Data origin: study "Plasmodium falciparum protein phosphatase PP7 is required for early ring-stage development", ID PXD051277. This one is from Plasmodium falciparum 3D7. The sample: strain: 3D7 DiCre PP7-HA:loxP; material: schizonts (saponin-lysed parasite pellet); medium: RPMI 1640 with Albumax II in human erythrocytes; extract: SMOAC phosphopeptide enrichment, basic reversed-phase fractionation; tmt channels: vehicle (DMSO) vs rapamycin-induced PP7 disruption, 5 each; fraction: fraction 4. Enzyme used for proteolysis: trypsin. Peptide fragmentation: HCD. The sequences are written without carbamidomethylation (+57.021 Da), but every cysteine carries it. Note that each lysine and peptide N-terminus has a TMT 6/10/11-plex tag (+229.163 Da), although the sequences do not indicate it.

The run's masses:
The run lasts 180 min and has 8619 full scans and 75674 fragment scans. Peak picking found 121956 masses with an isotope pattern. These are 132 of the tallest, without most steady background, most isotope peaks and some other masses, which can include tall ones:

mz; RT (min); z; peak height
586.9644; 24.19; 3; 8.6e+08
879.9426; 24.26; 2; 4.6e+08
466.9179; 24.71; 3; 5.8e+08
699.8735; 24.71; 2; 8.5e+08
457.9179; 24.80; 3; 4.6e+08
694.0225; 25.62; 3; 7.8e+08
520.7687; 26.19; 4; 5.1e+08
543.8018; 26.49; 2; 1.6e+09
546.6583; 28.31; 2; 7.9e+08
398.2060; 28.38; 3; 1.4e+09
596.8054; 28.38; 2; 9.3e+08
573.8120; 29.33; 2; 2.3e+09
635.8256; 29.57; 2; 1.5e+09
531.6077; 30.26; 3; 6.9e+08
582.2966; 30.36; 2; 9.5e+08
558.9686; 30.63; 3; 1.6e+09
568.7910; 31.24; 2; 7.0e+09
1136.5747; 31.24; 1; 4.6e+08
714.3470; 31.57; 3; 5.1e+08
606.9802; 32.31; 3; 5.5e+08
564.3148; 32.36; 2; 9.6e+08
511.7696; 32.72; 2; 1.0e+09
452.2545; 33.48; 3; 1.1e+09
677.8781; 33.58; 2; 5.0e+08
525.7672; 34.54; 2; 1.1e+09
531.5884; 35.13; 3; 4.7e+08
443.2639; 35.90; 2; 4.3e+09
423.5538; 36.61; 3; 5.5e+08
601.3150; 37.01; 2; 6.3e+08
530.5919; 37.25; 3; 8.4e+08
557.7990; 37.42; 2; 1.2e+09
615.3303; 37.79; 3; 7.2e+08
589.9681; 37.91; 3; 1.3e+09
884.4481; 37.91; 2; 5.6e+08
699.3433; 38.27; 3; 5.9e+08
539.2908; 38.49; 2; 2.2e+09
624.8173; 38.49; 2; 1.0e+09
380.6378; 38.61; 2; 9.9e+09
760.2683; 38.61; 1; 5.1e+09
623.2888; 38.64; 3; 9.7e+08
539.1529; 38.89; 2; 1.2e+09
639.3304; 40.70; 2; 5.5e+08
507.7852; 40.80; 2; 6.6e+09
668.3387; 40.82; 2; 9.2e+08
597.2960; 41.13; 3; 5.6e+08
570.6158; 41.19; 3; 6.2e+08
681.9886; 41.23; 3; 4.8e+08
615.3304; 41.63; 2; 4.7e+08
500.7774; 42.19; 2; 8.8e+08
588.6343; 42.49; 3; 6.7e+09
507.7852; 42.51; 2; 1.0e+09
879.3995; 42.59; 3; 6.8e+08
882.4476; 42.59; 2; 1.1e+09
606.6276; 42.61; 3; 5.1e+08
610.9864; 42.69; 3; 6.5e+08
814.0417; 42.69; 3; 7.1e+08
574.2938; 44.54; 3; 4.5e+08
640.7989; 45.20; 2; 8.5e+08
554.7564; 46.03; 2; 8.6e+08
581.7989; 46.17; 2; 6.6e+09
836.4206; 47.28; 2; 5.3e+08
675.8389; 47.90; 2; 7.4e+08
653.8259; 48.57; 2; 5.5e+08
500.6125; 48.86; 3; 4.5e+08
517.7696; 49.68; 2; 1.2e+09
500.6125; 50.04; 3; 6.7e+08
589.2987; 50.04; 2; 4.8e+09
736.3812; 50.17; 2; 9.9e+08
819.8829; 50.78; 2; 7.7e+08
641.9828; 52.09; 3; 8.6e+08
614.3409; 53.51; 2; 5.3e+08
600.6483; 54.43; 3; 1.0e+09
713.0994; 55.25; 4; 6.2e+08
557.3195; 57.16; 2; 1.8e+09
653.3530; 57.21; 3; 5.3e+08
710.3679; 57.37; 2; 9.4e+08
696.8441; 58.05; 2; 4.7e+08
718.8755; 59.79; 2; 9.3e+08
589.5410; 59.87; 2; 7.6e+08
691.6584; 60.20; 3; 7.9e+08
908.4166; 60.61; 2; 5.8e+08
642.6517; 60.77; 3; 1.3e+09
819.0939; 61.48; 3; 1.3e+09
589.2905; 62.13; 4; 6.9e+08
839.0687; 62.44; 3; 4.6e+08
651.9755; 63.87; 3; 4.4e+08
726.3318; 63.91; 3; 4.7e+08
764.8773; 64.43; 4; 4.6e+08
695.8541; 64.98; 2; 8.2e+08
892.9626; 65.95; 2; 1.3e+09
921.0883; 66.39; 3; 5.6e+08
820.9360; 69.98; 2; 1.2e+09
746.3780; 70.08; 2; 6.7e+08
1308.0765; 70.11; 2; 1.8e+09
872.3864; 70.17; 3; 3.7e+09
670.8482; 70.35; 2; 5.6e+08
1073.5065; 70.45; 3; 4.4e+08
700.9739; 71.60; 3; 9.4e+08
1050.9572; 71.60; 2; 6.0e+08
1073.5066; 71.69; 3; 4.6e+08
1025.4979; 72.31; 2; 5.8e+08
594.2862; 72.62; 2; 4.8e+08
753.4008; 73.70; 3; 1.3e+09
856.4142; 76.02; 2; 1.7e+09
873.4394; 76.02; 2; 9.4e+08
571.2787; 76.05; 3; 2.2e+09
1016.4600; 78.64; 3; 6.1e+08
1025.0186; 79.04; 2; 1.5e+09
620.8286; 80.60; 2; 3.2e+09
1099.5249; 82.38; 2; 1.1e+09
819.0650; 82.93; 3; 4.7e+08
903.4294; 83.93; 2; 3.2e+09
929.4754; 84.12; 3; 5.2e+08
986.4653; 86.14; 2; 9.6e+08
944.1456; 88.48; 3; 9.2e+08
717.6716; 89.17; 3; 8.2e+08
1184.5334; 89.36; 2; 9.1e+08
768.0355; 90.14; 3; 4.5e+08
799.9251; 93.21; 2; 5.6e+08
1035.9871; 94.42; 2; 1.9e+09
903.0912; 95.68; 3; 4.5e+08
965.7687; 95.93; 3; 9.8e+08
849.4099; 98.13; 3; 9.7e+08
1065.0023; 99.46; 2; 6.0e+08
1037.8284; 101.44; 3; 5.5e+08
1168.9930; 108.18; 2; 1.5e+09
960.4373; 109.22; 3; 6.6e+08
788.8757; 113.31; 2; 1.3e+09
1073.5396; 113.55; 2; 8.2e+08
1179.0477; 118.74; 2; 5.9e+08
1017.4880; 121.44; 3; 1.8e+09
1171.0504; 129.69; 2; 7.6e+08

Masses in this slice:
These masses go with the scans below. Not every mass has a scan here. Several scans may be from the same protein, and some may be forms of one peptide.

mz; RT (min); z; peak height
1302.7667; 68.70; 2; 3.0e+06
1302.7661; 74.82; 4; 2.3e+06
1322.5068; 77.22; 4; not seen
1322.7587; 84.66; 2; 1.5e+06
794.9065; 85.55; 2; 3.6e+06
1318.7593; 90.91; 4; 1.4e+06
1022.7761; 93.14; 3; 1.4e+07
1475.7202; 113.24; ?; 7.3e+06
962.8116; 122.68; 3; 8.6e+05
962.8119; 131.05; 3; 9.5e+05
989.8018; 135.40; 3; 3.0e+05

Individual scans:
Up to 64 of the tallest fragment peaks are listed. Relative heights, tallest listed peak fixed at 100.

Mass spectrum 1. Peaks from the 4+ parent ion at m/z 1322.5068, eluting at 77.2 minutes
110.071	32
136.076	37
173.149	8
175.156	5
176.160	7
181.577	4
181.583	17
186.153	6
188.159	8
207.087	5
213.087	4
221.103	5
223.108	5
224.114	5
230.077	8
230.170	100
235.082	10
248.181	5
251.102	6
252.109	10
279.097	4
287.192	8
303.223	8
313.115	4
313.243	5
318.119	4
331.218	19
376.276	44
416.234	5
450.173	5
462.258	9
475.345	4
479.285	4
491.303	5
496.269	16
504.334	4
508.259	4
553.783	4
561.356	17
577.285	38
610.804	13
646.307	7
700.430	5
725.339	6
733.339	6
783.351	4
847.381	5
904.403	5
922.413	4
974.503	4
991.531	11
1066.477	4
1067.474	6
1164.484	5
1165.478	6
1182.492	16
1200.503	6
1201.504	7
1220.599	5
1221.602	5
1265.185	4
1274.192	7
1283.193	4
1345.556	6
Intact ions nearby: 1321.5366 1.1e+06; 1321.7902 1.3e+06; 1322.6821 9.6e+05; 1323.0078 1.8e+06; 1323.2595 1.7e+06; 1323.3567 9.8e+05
Likeliest peptide: TMDS[Phospho]SNGYDYVNHM[Oxidation]DNVQYS[Phospho]YDTEEDEDDNDNDNCRGQK (prob. 0.15); else TMDSS[Phospho]NGYDYVNHM[Oxidation]DNVQYS[Phospho]YDTEEDEDDNDNDNCRGQK (prob. 0.10); else TMDS[Phospho]SNGYDYVNHM[Oxidation]DNVQYSYDT[Phospho]EEDEDDNDNDNCRGQK (prob. 0.10); else TMDS[Phospho]SNGYDYVNHM[Oxidation]DNVQYSY[Phospho]DTEEDEDDNDNDNCRGQK (prob. 0.10)
The peaks do not settle the modification site.
From: Uncharacterized protein (PF3D7_0606000, C6KSQ8), if the peptide is right
Annotated peaks (top candidate):
110.071  immonium H
136.076  immonium Y
224.114  int NH-28
230.077  int DN
230.170  cleaved tag
251.102  int YD-28
252.109  int NH
279.097  int YD
303.223  a1
331.218  b1
376.276  y1
462.258  b2
496.269  y6^2
504.334  y2
553.783  y7^2
561.356  y3
577.285  b3
610.804  y8^2
646.307  b4-98
700.430  y4-17
725.339  y10^2
733.339  b5-98
847.381  b6-98
904.403  b7-98
974.503  y6-17
991.531  y6
1067.474  b8-98
1182.492  b9-98
1220.599  y8
1221.602  y8 iso1
1345.556  b10-98

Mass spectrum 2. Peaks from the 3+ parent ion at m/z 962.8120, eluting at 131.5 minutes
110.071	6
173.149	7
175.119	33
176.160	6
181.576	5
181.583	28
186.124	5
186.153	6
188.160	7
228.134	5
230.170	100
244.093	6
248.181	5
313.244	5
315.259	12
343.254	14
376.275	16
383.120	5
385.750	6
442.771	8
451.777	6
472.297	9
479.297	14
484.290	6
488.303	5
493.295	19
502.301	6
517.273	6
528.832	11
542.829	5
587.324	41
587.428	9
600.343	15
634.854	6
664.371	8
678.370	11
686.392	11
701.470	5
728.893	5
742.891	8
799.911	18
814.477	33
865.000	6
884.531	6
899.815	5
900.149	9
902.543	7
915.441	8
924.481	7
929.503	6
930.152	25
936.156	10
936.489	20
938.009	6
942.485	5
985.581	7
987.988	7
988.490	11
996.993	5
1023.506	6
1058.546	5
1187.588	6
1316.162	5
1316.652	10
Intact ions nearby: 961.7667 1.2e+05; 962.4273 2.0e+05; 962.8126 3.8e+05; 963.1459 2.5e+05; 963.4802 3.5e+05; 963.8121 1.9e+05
Likeliest peptide: IEDVCS[Phospho]LSKEEEDALINIDR (prob. 0.80); else IEDVCSLS[Phospho]KEEEDALINIDR (prob. 0.20)
The peaks do not settle the modification site.
From: Uncharacterized protein (PF3D7_0606000, C6KSQ8)
Annotated peaks (top candidate):
175.119  y1
230.170  cleaved tag
315.259  a1
343.254  b1
472.297  b2
517.273  y4
587.324  b3
686.392  b4
814.477  y7
915.441  b6-98
929.503  y8
930.152  p-98^3
987.988  b13-98^2
988.490  b13-98^2 iso1
1023.506  b14-98^2
1058.546  y9
1187.588  y10

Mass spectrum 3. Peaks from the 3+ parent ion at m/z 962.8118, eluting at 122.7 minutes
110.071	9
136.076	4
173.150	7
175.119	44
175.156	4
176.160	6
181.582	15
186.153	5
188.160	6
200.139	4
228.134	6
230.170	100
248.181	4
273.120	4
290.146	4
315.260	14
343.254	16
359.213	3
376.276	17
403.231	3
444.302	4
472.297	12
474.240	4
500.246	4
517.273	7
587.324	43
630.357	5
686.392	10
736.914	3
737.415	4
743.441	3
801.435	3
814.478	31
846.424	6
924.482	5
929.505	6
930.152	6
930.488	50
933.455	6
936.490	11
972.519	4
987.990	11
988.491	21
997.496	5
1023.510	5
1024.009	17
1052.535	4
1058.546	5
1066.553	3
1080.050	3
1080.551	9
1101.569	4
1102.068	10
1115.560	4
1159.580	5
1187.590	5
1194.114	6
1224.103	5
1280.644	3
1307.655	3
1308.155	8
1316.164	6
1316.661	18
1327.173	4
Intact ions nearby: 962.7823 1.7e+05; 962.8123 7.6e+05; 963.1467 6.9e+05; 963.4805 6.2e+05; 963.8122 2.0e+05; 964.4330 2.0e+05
Likeliest peptide: IEDVCSLS[Phospho]KEEEDALINIDR (prob. 0.90); else IEDVCS[Phospho]LSKEEEDALINIDR (prob. 0.05)
The peaks do not settle the modification site.
From: Uncharacterized protein (PF3D7_0606000, C6KSQ8)
Annotated peaks (top candidate):
175.119  y1
200.139  int IN-28
228.134  int IN
230.170  cleaved tag
273.120  y2-17
290.146  y2
315.260  a1
343.254  b1
403.231  y3
444.302  a2
472.297  b2
500.246  y4-17
517.273  y4
587.324  b3
630.357  y5
686.392  b4
736.914  b9-98^2
737.415  b9-98^2 iso1
743.441  y6
801.435  b10-98^2
814.478  y7
846.424  b5
929.505  y8
930.152  p-98^3
933.455  b6
987.990  b13-98^2
988.491  b13-98^2 iso1
1023.510  b14-98^2
1058.546  y9
1080.050  b15-98^2
1101.569  y17-98^2
1115.560  b8-98
1187.590  y10

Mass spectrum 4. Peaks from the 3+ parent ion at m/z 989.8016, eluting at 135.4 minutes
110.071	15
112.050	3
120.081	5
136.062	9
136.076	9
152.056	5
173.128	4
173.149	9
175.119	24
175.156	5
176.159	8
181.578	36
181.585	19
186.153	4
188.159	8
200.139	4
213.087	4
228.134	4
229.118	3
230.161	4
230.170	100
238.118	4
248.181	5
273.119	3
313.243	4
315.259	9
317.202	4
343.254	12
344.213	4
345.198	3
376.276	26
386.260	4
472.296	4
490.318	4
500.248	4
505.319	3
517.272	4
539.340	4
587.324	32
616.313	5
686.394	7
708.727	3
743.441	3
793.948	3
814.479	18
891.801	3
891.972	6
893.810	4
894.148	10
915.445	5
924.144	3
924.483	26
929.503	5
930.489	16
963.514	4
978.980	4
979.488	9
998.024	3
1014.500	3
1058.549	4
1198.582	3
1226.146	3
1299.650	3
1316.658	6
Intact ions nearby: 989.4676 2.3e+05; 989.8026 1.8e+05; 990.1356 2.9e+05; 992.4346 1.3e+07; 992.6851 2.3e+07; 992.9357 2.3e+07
Likeliest peptide: IEDVCS[Phospho]LS[Phospho]KEEEDALINIDR as its M+1 isotope (prob. 0.99)
From: Uncharacterized protein (PF3D7_0606000, C6KSQ8)
Annotated peaks:
175.119  y1
230.170  cleaved tag
273.119  y2-17
315.259  a1
343.254  b1
472.296  b2
500.248  y4-17
517.272  y4
587.324  b3
686.394  b4
743.441  y6
814.479  y7
915.445  b6-98
929.503  y8
1058.549  y9

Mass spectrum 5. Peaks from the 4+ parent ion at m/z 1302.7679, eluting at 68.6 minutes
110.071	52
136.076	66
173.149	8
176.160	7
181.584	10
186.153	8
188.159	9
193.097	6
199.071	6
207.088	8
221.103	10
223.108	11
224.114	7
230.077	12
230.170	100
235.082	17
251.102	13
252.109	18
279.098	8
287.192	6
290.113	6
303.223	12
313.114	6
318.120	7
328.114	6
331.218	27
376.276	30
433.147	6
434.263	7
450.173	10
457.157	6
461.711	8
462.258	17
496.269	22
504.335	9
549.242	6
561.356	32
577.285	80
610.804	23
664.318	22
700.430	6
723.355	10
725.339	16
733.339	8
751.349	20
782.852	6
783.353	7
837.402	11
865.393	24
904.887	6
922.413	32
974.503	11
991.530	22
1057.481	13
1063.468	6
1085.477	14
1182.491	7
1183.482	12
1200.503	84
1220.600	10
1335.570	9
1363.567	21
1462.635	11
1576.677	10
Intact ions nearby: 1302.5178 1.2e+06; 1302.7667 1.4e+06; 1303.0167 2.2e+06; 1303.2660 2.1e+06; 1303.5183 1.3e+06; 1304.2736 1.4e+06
Likeliest peptide: TMDSSNGYDYVNHM[Oxidation]DNVQYS[Phospho]YDTEEDEDDNDNDNCRGQK as its M+1 isotope (prob. 0.50); else TMDSSNGYDYVNHM[Oxidation]DNVQYSYDT[Phospho]EEDEDDNDNDNCRGQK as its M+1 isotope (prob. 0.35); else TMDSSNGYDYVNHM[Oxidation]DNVQYSY[Phospho]DTEEDEDDNDNDNCRGQK as its M+1 isotope (prob. 0.05); else TMDSSNGYDYVNHM[Oxidation]DNVQY[Phospho]SYDTEEDEDDNDNDNCRGQK as its M+1 isotope (prob. 0.05)
The peaks do not settle the modification site.
From: Uncharacterized protein (PF3D7_0606000, C6KSQ8)
Annotated peaks (top candidate):
110.071  immonium H
136.076  immonium Y
224.114  int NH-28
230.077  int DN
230.170  cleaved tag
251.102  int YD-28
252.109  int NH
279.098  int YD
303.223  a1
331.218  b1
376.276  y1
434.263  a2
462.258  b2
496.269  y6^2
504.335  y2
561.356  y3
577.285  b3
610.804  y8^2
664.318  b4
700.430  y4-17
723.355  a5
725.339  y10^2
733.339  b5-18
751.349  b5
782.852  y11^2
783.353  y11^2 iso1
837.402  a6
865.393  b6
904.887  y13^2
922.413  b7
974.503  y6-17
991.530  y6
1057.481  a8
1085.477  b8
1182.491  b9-18
1183.482  b9-17
1200.503  b9
1220.600  y8
1335.570  a10
1363.567  b10
1462.635  b11
1576.677  b12

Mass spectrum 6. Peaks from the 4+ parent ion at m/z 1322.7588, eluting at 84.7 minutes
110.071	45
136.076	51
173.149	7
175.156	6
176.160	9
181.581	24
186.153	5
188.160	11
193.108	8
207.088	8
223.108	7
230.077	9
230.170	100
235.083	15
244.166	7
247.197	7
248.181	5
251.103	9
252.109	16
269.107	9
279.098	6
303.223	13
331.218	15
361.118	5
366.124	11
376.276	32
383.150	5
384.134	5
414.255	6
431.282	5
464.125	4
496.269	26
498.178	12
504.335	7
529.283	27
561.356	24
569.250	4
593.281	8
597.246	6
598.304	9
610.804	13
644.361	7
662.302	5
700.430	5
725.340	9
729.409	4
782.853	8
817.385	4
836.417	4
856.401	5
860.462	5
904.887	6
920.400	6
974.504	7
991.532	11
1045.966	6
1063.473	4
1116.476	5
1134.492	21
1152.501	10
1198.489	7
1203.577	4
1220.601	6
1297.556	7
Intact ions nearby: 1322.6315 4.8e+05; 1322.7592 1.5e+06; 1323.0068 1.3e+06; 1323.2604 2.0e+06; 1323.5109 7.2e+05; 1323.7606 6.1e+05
Likeliest peptide: TM[Oxidation]DS[Phospho]SNGYDYVNHMDNVQYS[Phospho]YDTEEDEDDNDNDNCRGQK as its M+1 isotope (prob. 0.20); else TM[Oxidation]DS[Phospho]SNGYDYVNHMDNVQYSYDT[Phospho]EEDEDDNDNDNCRGQK as its M+1 isotope (prob. 0.15); else TM[Oxidation]DSS[Phospho]NGYDYVNHMDNVQYS[Phospho]YDTEEDEDDNDNDNCRGQK as its M+1 isotope (prob. 0.10); else TM[Oxidation]DS[Phospho]SNGYDYVNHMDNVQYSY[Phospho]DTEEDEDDNDNDNCRGQK as its M+1 isotope (prob. 0.10)
The peaks do not settle the modification site.
From: Uncharacterized protein (PF3D7_0606000, C6KSQ8), if the peptide is right
Annotated peaks (top candidate):
110.071  immonium H
136.076  immonium Y
230.077  int DN
230.170  cleaved tag
251.103  int YD-28
252.109  int NH
269.107  int HM
279.098  int YD
303.223  a1
331.218  b1
361.118  int MDN
376.276  y1
383.150  int NHM
384.134  int HMD
414.255  b2-64
496.269  y6^2
498.178  int NHMD
504.335  y2
529.283  b3-64
561.356  y3
593.281  b3
610.804  y8^2
662.302  b4-98
700.430  y4-17
725.340  y10^2
782.853  y11^2
860.462  y5-17
904.887  y13^2
920.400  b7-98
974.504  y6-17
991.532  y6
1198.489  b9-98
1203.577  y8-17
1220.601  y8

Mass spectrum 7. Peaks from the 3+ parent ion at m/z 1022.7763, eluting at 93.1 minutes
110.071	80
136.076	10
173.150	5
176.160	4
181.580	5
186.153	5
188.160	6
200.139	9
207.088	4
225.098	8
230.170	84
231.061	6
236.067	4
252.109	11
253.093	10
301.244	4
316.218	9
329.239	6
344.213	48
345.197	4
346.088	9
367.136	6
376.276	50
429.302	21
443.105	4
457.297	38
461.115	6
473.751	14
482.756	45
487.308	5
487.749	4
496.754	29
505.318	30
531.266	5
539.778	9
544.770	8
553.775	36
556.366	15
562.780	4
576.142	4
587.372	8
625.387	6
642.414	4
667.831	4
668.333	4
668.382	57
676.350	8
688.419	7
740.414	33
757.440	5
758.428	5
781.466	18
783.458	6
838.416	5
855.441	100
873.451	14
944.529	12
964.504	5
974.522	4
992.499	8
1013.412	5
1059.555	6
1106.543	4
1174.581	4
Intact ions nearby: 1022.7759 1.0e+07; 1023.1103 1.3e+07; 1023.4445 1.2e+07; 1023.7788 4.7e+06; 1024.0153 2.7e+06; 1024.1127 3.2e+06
Likeliest peptide: NIVS[Phospho]DDHNIDDDDDDDYIYEK (prob. 0.99)
From: Uncharacterized protein (PF3D7_0606000, C6KSQ8)
Annotated peaks:
110.071  immonium H
136.076  immonium Y
225.098  int DH-28
230.170  cleaved tag
231.061  int DD
252.109  int HN
253.093  int DH
316.218  a1
344.213  b1
346.088  int DDD
367.136  int DHN
376.276  y1
429.302  a2
457.297  b2
461.115  int DDDD
487.308  y2-18
496.754  b7-98^2
505.318  y2
553.775  b8-98^2
556.366  b3
625.387  b4-98
667.831  b10-98^2
668.333  b10-98^2 iso1
668.382  y3
740.414  b5-98
781.466  y4
855.441  b6-98
944.529  y5
992.499  b7-98
1059.555  y6
1106.543  b8-98
1174.581  y7

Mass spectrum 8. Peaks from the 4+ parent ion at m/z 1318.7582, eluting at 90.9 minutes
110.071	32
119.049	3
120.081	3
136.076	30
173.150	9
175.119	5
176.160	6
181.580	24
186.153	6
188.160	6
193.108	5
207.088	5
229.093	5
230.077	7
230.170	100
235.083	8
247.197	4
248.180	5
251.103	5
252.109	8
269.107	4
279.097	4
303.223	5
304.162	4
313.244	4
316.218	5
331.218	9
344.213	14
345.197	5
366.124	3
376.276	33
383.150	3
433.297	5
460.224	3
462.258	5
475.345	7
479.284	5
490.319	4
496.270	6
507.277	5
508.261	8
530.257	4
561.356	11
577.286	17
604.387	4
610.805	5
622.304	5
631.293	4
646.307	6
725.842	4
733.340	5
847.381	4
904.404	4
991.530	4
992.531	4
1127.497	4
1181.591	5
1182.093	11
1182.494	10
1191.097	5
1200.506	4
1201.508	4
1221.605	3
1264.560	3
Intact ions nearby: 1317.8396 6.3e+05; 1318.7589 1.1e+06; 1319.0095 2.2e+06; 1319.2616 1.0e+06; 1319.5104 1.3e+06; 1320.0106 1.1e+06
Likeliest peptide: TMDS[Phospho]SNGYDYVNHMDNVQYS[Phospho]YDTEEDEDDNDNDNCRGQK as its M+1 isotope (prob. 0.20); else TMDS[Phospho]SNGYDYVNHMDNVQYSYDT[Phospho]EEDEDDNDNDNCRGQK as its M+1 isotope (prob. 0.15); else TMDS[Phospho]SNGYDYVNHMDNVQYSY[Phospho]DTEEDEDDNDNDNCRGQK as its M+1 isotope (prob. 0.10); else TMDS[Phospho]SNGYDY[Phospho]VNHMDNVQYSYDTEEDEDDNDNDNCRGQK as its M+1 isotope (prob. 0.10)
The peaks do not settle the modification site.
From: Uncharacterized protein (PF3D7_0606000, C6KSQ8), if the peptide is right
Annotated peaks (top candidate):
110.071  immonium H
136.076  immonium Y
230.170  cleaved tag
303.223  a1
331.218  b1
376.276  y1
383.150  int NHM
462.258  b2
496.270  y6^2
561.356  y3
577.286  b3
610.805  y8^2
646.307  b4-98
733.340  b5-98
847.381  b6-98
904.404  b7-98
991.530  y6
992.531  y6 iso1
1182.494  b9-98

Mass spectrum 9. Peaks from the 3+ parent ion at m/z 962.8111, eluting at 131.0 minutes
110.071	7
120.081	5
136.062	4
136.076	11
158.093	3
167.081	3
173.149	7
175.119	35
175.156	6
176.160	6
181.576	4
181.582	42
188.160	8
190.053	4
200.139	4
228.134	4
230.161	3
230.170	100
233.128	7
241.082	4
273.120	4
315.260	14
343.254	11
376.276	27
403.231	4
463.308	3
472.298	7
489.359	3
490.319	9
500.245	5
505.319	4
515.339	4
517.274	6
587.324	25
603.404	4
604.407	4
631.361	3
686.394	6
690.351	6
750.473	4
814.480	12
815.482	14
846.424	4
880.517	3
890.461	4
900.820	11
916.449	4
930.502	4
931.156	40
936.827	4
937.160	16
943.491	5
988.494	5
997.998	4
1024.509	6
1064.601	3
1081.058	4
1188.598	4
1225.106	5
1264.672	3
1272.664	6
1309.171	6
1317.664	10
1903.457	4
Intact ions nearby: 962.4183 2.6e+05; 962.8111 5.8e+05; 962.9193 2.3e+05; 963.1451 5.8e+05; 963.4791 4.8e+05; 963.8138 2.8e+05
The same precursor as scan 3, but 8 min later. A modification may sit on another residue here, which would move the fragments between the two sites. The peaks in common include scan 3's b2, b3, b4, b5, y1, y3, y4 and y7.
Likeliest peptide: IEDVCS[Phospho]LSKEEEDALINIDR (prob. 0.60); else IEDVCSLS[Phospho]KEEEDALINIDR (prob. 0.25)
The peaks do not settle the modification site.
From: Uncharacterized protein (PF3D7_0606000, C6KSQ8)
Annotated peaks (top candidate):
158.093  y1-17
175.119  y1
230.170  cleaved tag
273.120  y2-17
315.260  a1
343.254  b1
403.231  y3
472.298  b2
500.245  y4-17
517.274  y4
587.324  b3
686.394  b4
814.480  y7
846.424  b5

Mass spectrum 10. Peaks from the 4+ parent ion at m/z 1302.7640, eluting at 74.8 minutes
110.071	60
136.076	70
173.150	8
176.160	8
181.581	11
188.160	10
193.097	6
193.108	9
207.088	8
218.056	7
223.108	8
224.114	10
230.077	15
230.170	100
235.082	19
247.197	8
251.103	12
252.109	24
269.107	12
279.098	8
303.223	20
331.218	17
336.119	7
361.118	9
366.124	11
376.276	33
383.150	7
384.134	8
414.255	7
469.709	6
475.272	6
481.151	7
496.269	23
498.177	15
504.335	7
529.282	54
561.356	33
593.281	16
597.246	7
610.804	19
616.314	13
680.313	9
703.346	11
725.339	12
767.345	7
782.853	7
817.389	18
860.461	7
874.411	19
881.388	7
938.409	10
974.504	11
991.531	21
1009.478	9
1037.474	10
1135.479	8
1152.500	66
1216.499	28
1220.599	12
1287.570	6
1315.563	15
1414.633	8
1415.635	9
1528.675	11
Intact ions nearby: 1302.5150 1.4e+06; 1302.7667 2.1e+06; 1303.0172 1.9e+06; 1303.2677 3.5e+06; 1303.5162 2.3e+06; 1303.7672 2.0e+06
Likeliest peptide: TM[Oxidation]DSSNGYDYVNHMDNVQYS[Phospho]YDTEEDEDDNDNDNCRGQK as its M+1 isotope (prob. 0.25); else TM[Oxidation]DSSNGYDYVNHMDNVQYSYDT[Phospho]EEDEDDNDNDNCRGQK as its M+1 isotope (prob. 0.15); else TM[Oxidation]DSSNGYDY[Phospho]VNHMDNVQYSYDTEEDEDDNDNDNCRGQK as its M+1 isotope (prob. 0.15); else TM[Oxidation]DSSNGYDYVNHMDNVQYSY[Phospho]DTEEDEDDNDNDNCRGQK as its M+1 isotope (prob. 0.10)
The peaks do not settle the modification site.
From: Uncharacterized protein (PF3D7_0606000, C6KSQ8), if the peptide is right
Annotated peaks (top candidate):
110.071  immonium H
136.076  immonium Y
224.114  int NH-28
230.077  int DN
230.170  cleaved tag
251.103  int YD-28
252.109  int NH
269.107  int HM
279.098  int YD
303.223  a1
331.218  b1
336.119  int GYD
361.118  int MDN
376.276  y1
383.150  int NHM
384.134  int HMD
414.255  b2-64
496.269  y6^2
498.177  int NHMD
504.335  y2
529.282  b3-64
561.356  y3
593.281  b3
610.804  y8^2
616.314  b4-64
680.313  b4
703.346  b5-64
725.339  y10^2
767.345  b5
782.853  y11^2
817.389  b6-64
860.461  y5-17
874.411  b7-64
881.388  b6
938.409  b7
974.504  y6-17
991.531  y6
1037.474  b8-64
1152.500  b9-64
1216.499  b9
1220.599  y8
1315.563  b10-64
1414.633  b11-64
1415.635  b11-64 iso1
1528.675  b12-64

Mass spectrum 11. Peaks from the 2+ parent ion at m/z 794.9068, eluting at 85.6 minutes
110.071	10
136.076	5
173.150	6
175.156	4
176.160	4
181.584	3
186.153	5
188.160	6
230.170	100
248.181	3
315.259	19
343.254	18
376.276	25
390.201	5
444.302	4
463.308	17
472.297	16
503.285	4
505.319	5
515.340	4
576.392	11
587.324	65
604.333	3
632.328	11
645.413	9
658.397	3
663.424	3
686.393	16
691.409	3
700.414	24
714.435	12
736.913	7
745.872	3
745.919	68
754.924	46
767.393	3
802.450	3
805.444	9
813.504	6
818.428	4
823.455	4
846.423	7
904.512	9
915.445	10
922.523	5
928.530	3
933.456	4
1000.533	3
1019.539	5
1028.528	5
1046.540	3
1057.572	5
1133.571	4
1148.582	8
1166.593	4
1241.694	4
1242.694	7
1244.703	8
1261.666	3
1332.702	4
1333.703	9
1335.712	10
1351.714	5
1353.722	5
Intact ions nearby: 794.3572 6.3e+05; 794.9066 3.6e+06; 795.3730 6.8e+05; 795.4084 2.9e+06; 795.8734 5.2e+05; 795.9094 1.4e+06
Compared with scan 3, this peptide measures about 1297.61 Da lighter. Shared peaks include scan 3's b1, b2, b3, b4 and b5.
Likeliest peptide: IEDVCS[Phospho]LSK (prob. 0.98)
From: Uncharacterized protein (PF3D7_0606000, C6KSQ8)
Annotated peaks:
230.170  cleaved tag
315.259  a1
343.254  b1
376.276  y1
444.302  a2
463.308  y2
472.297  b2
576.392  y3
587.324  b3
645.413  y4-98
658.397  a4
686.393  b4
745.919  p-98^2
805.444  y5-98
818.428  a5
846.423  b5
904.512  y6-98
915.445  b6-98
1019.539  y7-98
1028.528  b7-98
1148.582  y8-98

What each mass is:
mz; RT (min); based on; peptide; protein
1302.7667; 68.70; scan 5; TMDSSNGYDYVNHM[Oxidation]DNVQYS[Phospho]YDTEEDEDDNDNDNCRGQK as its M+1 isotope (site uncertain); Uncharacterized protein (C6KSQ8)
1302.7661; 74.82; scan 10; TM[Oxidation]DSSNGYDYVNHMDNVQYS[Phospho]YDTEEDEDDNDNDNCRGQK as its M+1 isotope (only a guess); Uncharacterized protein (C6KSQ8), if the peptide is right
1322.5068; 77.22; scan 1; TMDS[Phospho]SNGYDYVNHM[Oxidation]DNVQYS[Phospho]YDTEEDEDDNDNDNCRGQK (only a guess); Uncharacterized protein (C6KSQ8), if the peptide is right
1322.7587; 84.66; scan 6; TM[Oxidation]DS[Phospho]SNGYDYVNHMDNVQYS[Phospho]YDTEEDEDDNDNDNCRGQK as its M+1 isotope (only a guess); Uncharacterized protein (C6KSQ8), if the peptide is right
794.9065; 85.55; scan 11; IEDVCS[Phospho]LSK; Uncharacterized protein (C6KSQ8)
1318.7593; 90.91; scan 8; TMDS[Phospho]SNGYDYVNHMDNVQYS[Phospho]YDTEEDEDDNDNDNCRGQK as its M+1 isotope (only a guess); Uncharacterized protein (C6KSQ8), if the peptide is right
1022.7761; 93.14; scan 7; NIVS[Phospho]DDHNIDDDDDDDYIYEK; Uncharacterized protein (C6KSQ8)
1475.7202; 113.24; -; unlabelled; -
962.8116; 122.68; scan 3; IEDVCSLS[Phospho]KEEEDALINIDR (site uncertain); Uncharacterized protein (C6KSQ8)
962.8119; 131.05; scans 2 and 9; IEDVCS[Phospho]LSKEEEDALINIDR (site uncertain); Uncharacterized protein (C6KSQ8)
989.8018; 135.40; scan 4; IEDVCS[Phospho]LS[Phospho]KEEEDALINIDR as its M+1 isotope; Uncharacterized protein (C6KSQ8)

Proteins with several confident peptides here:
- Scans 2, 3, 4, 5, 7, 9 and 11: 4 peptides of Uncharacterized protein (PF3D7_0606000, C6KSQ8). These scans cover residues 586-624, 730-749 and 784-804 of its 1063 residues. Scans 1, 6, 8 and 10 may belong here too.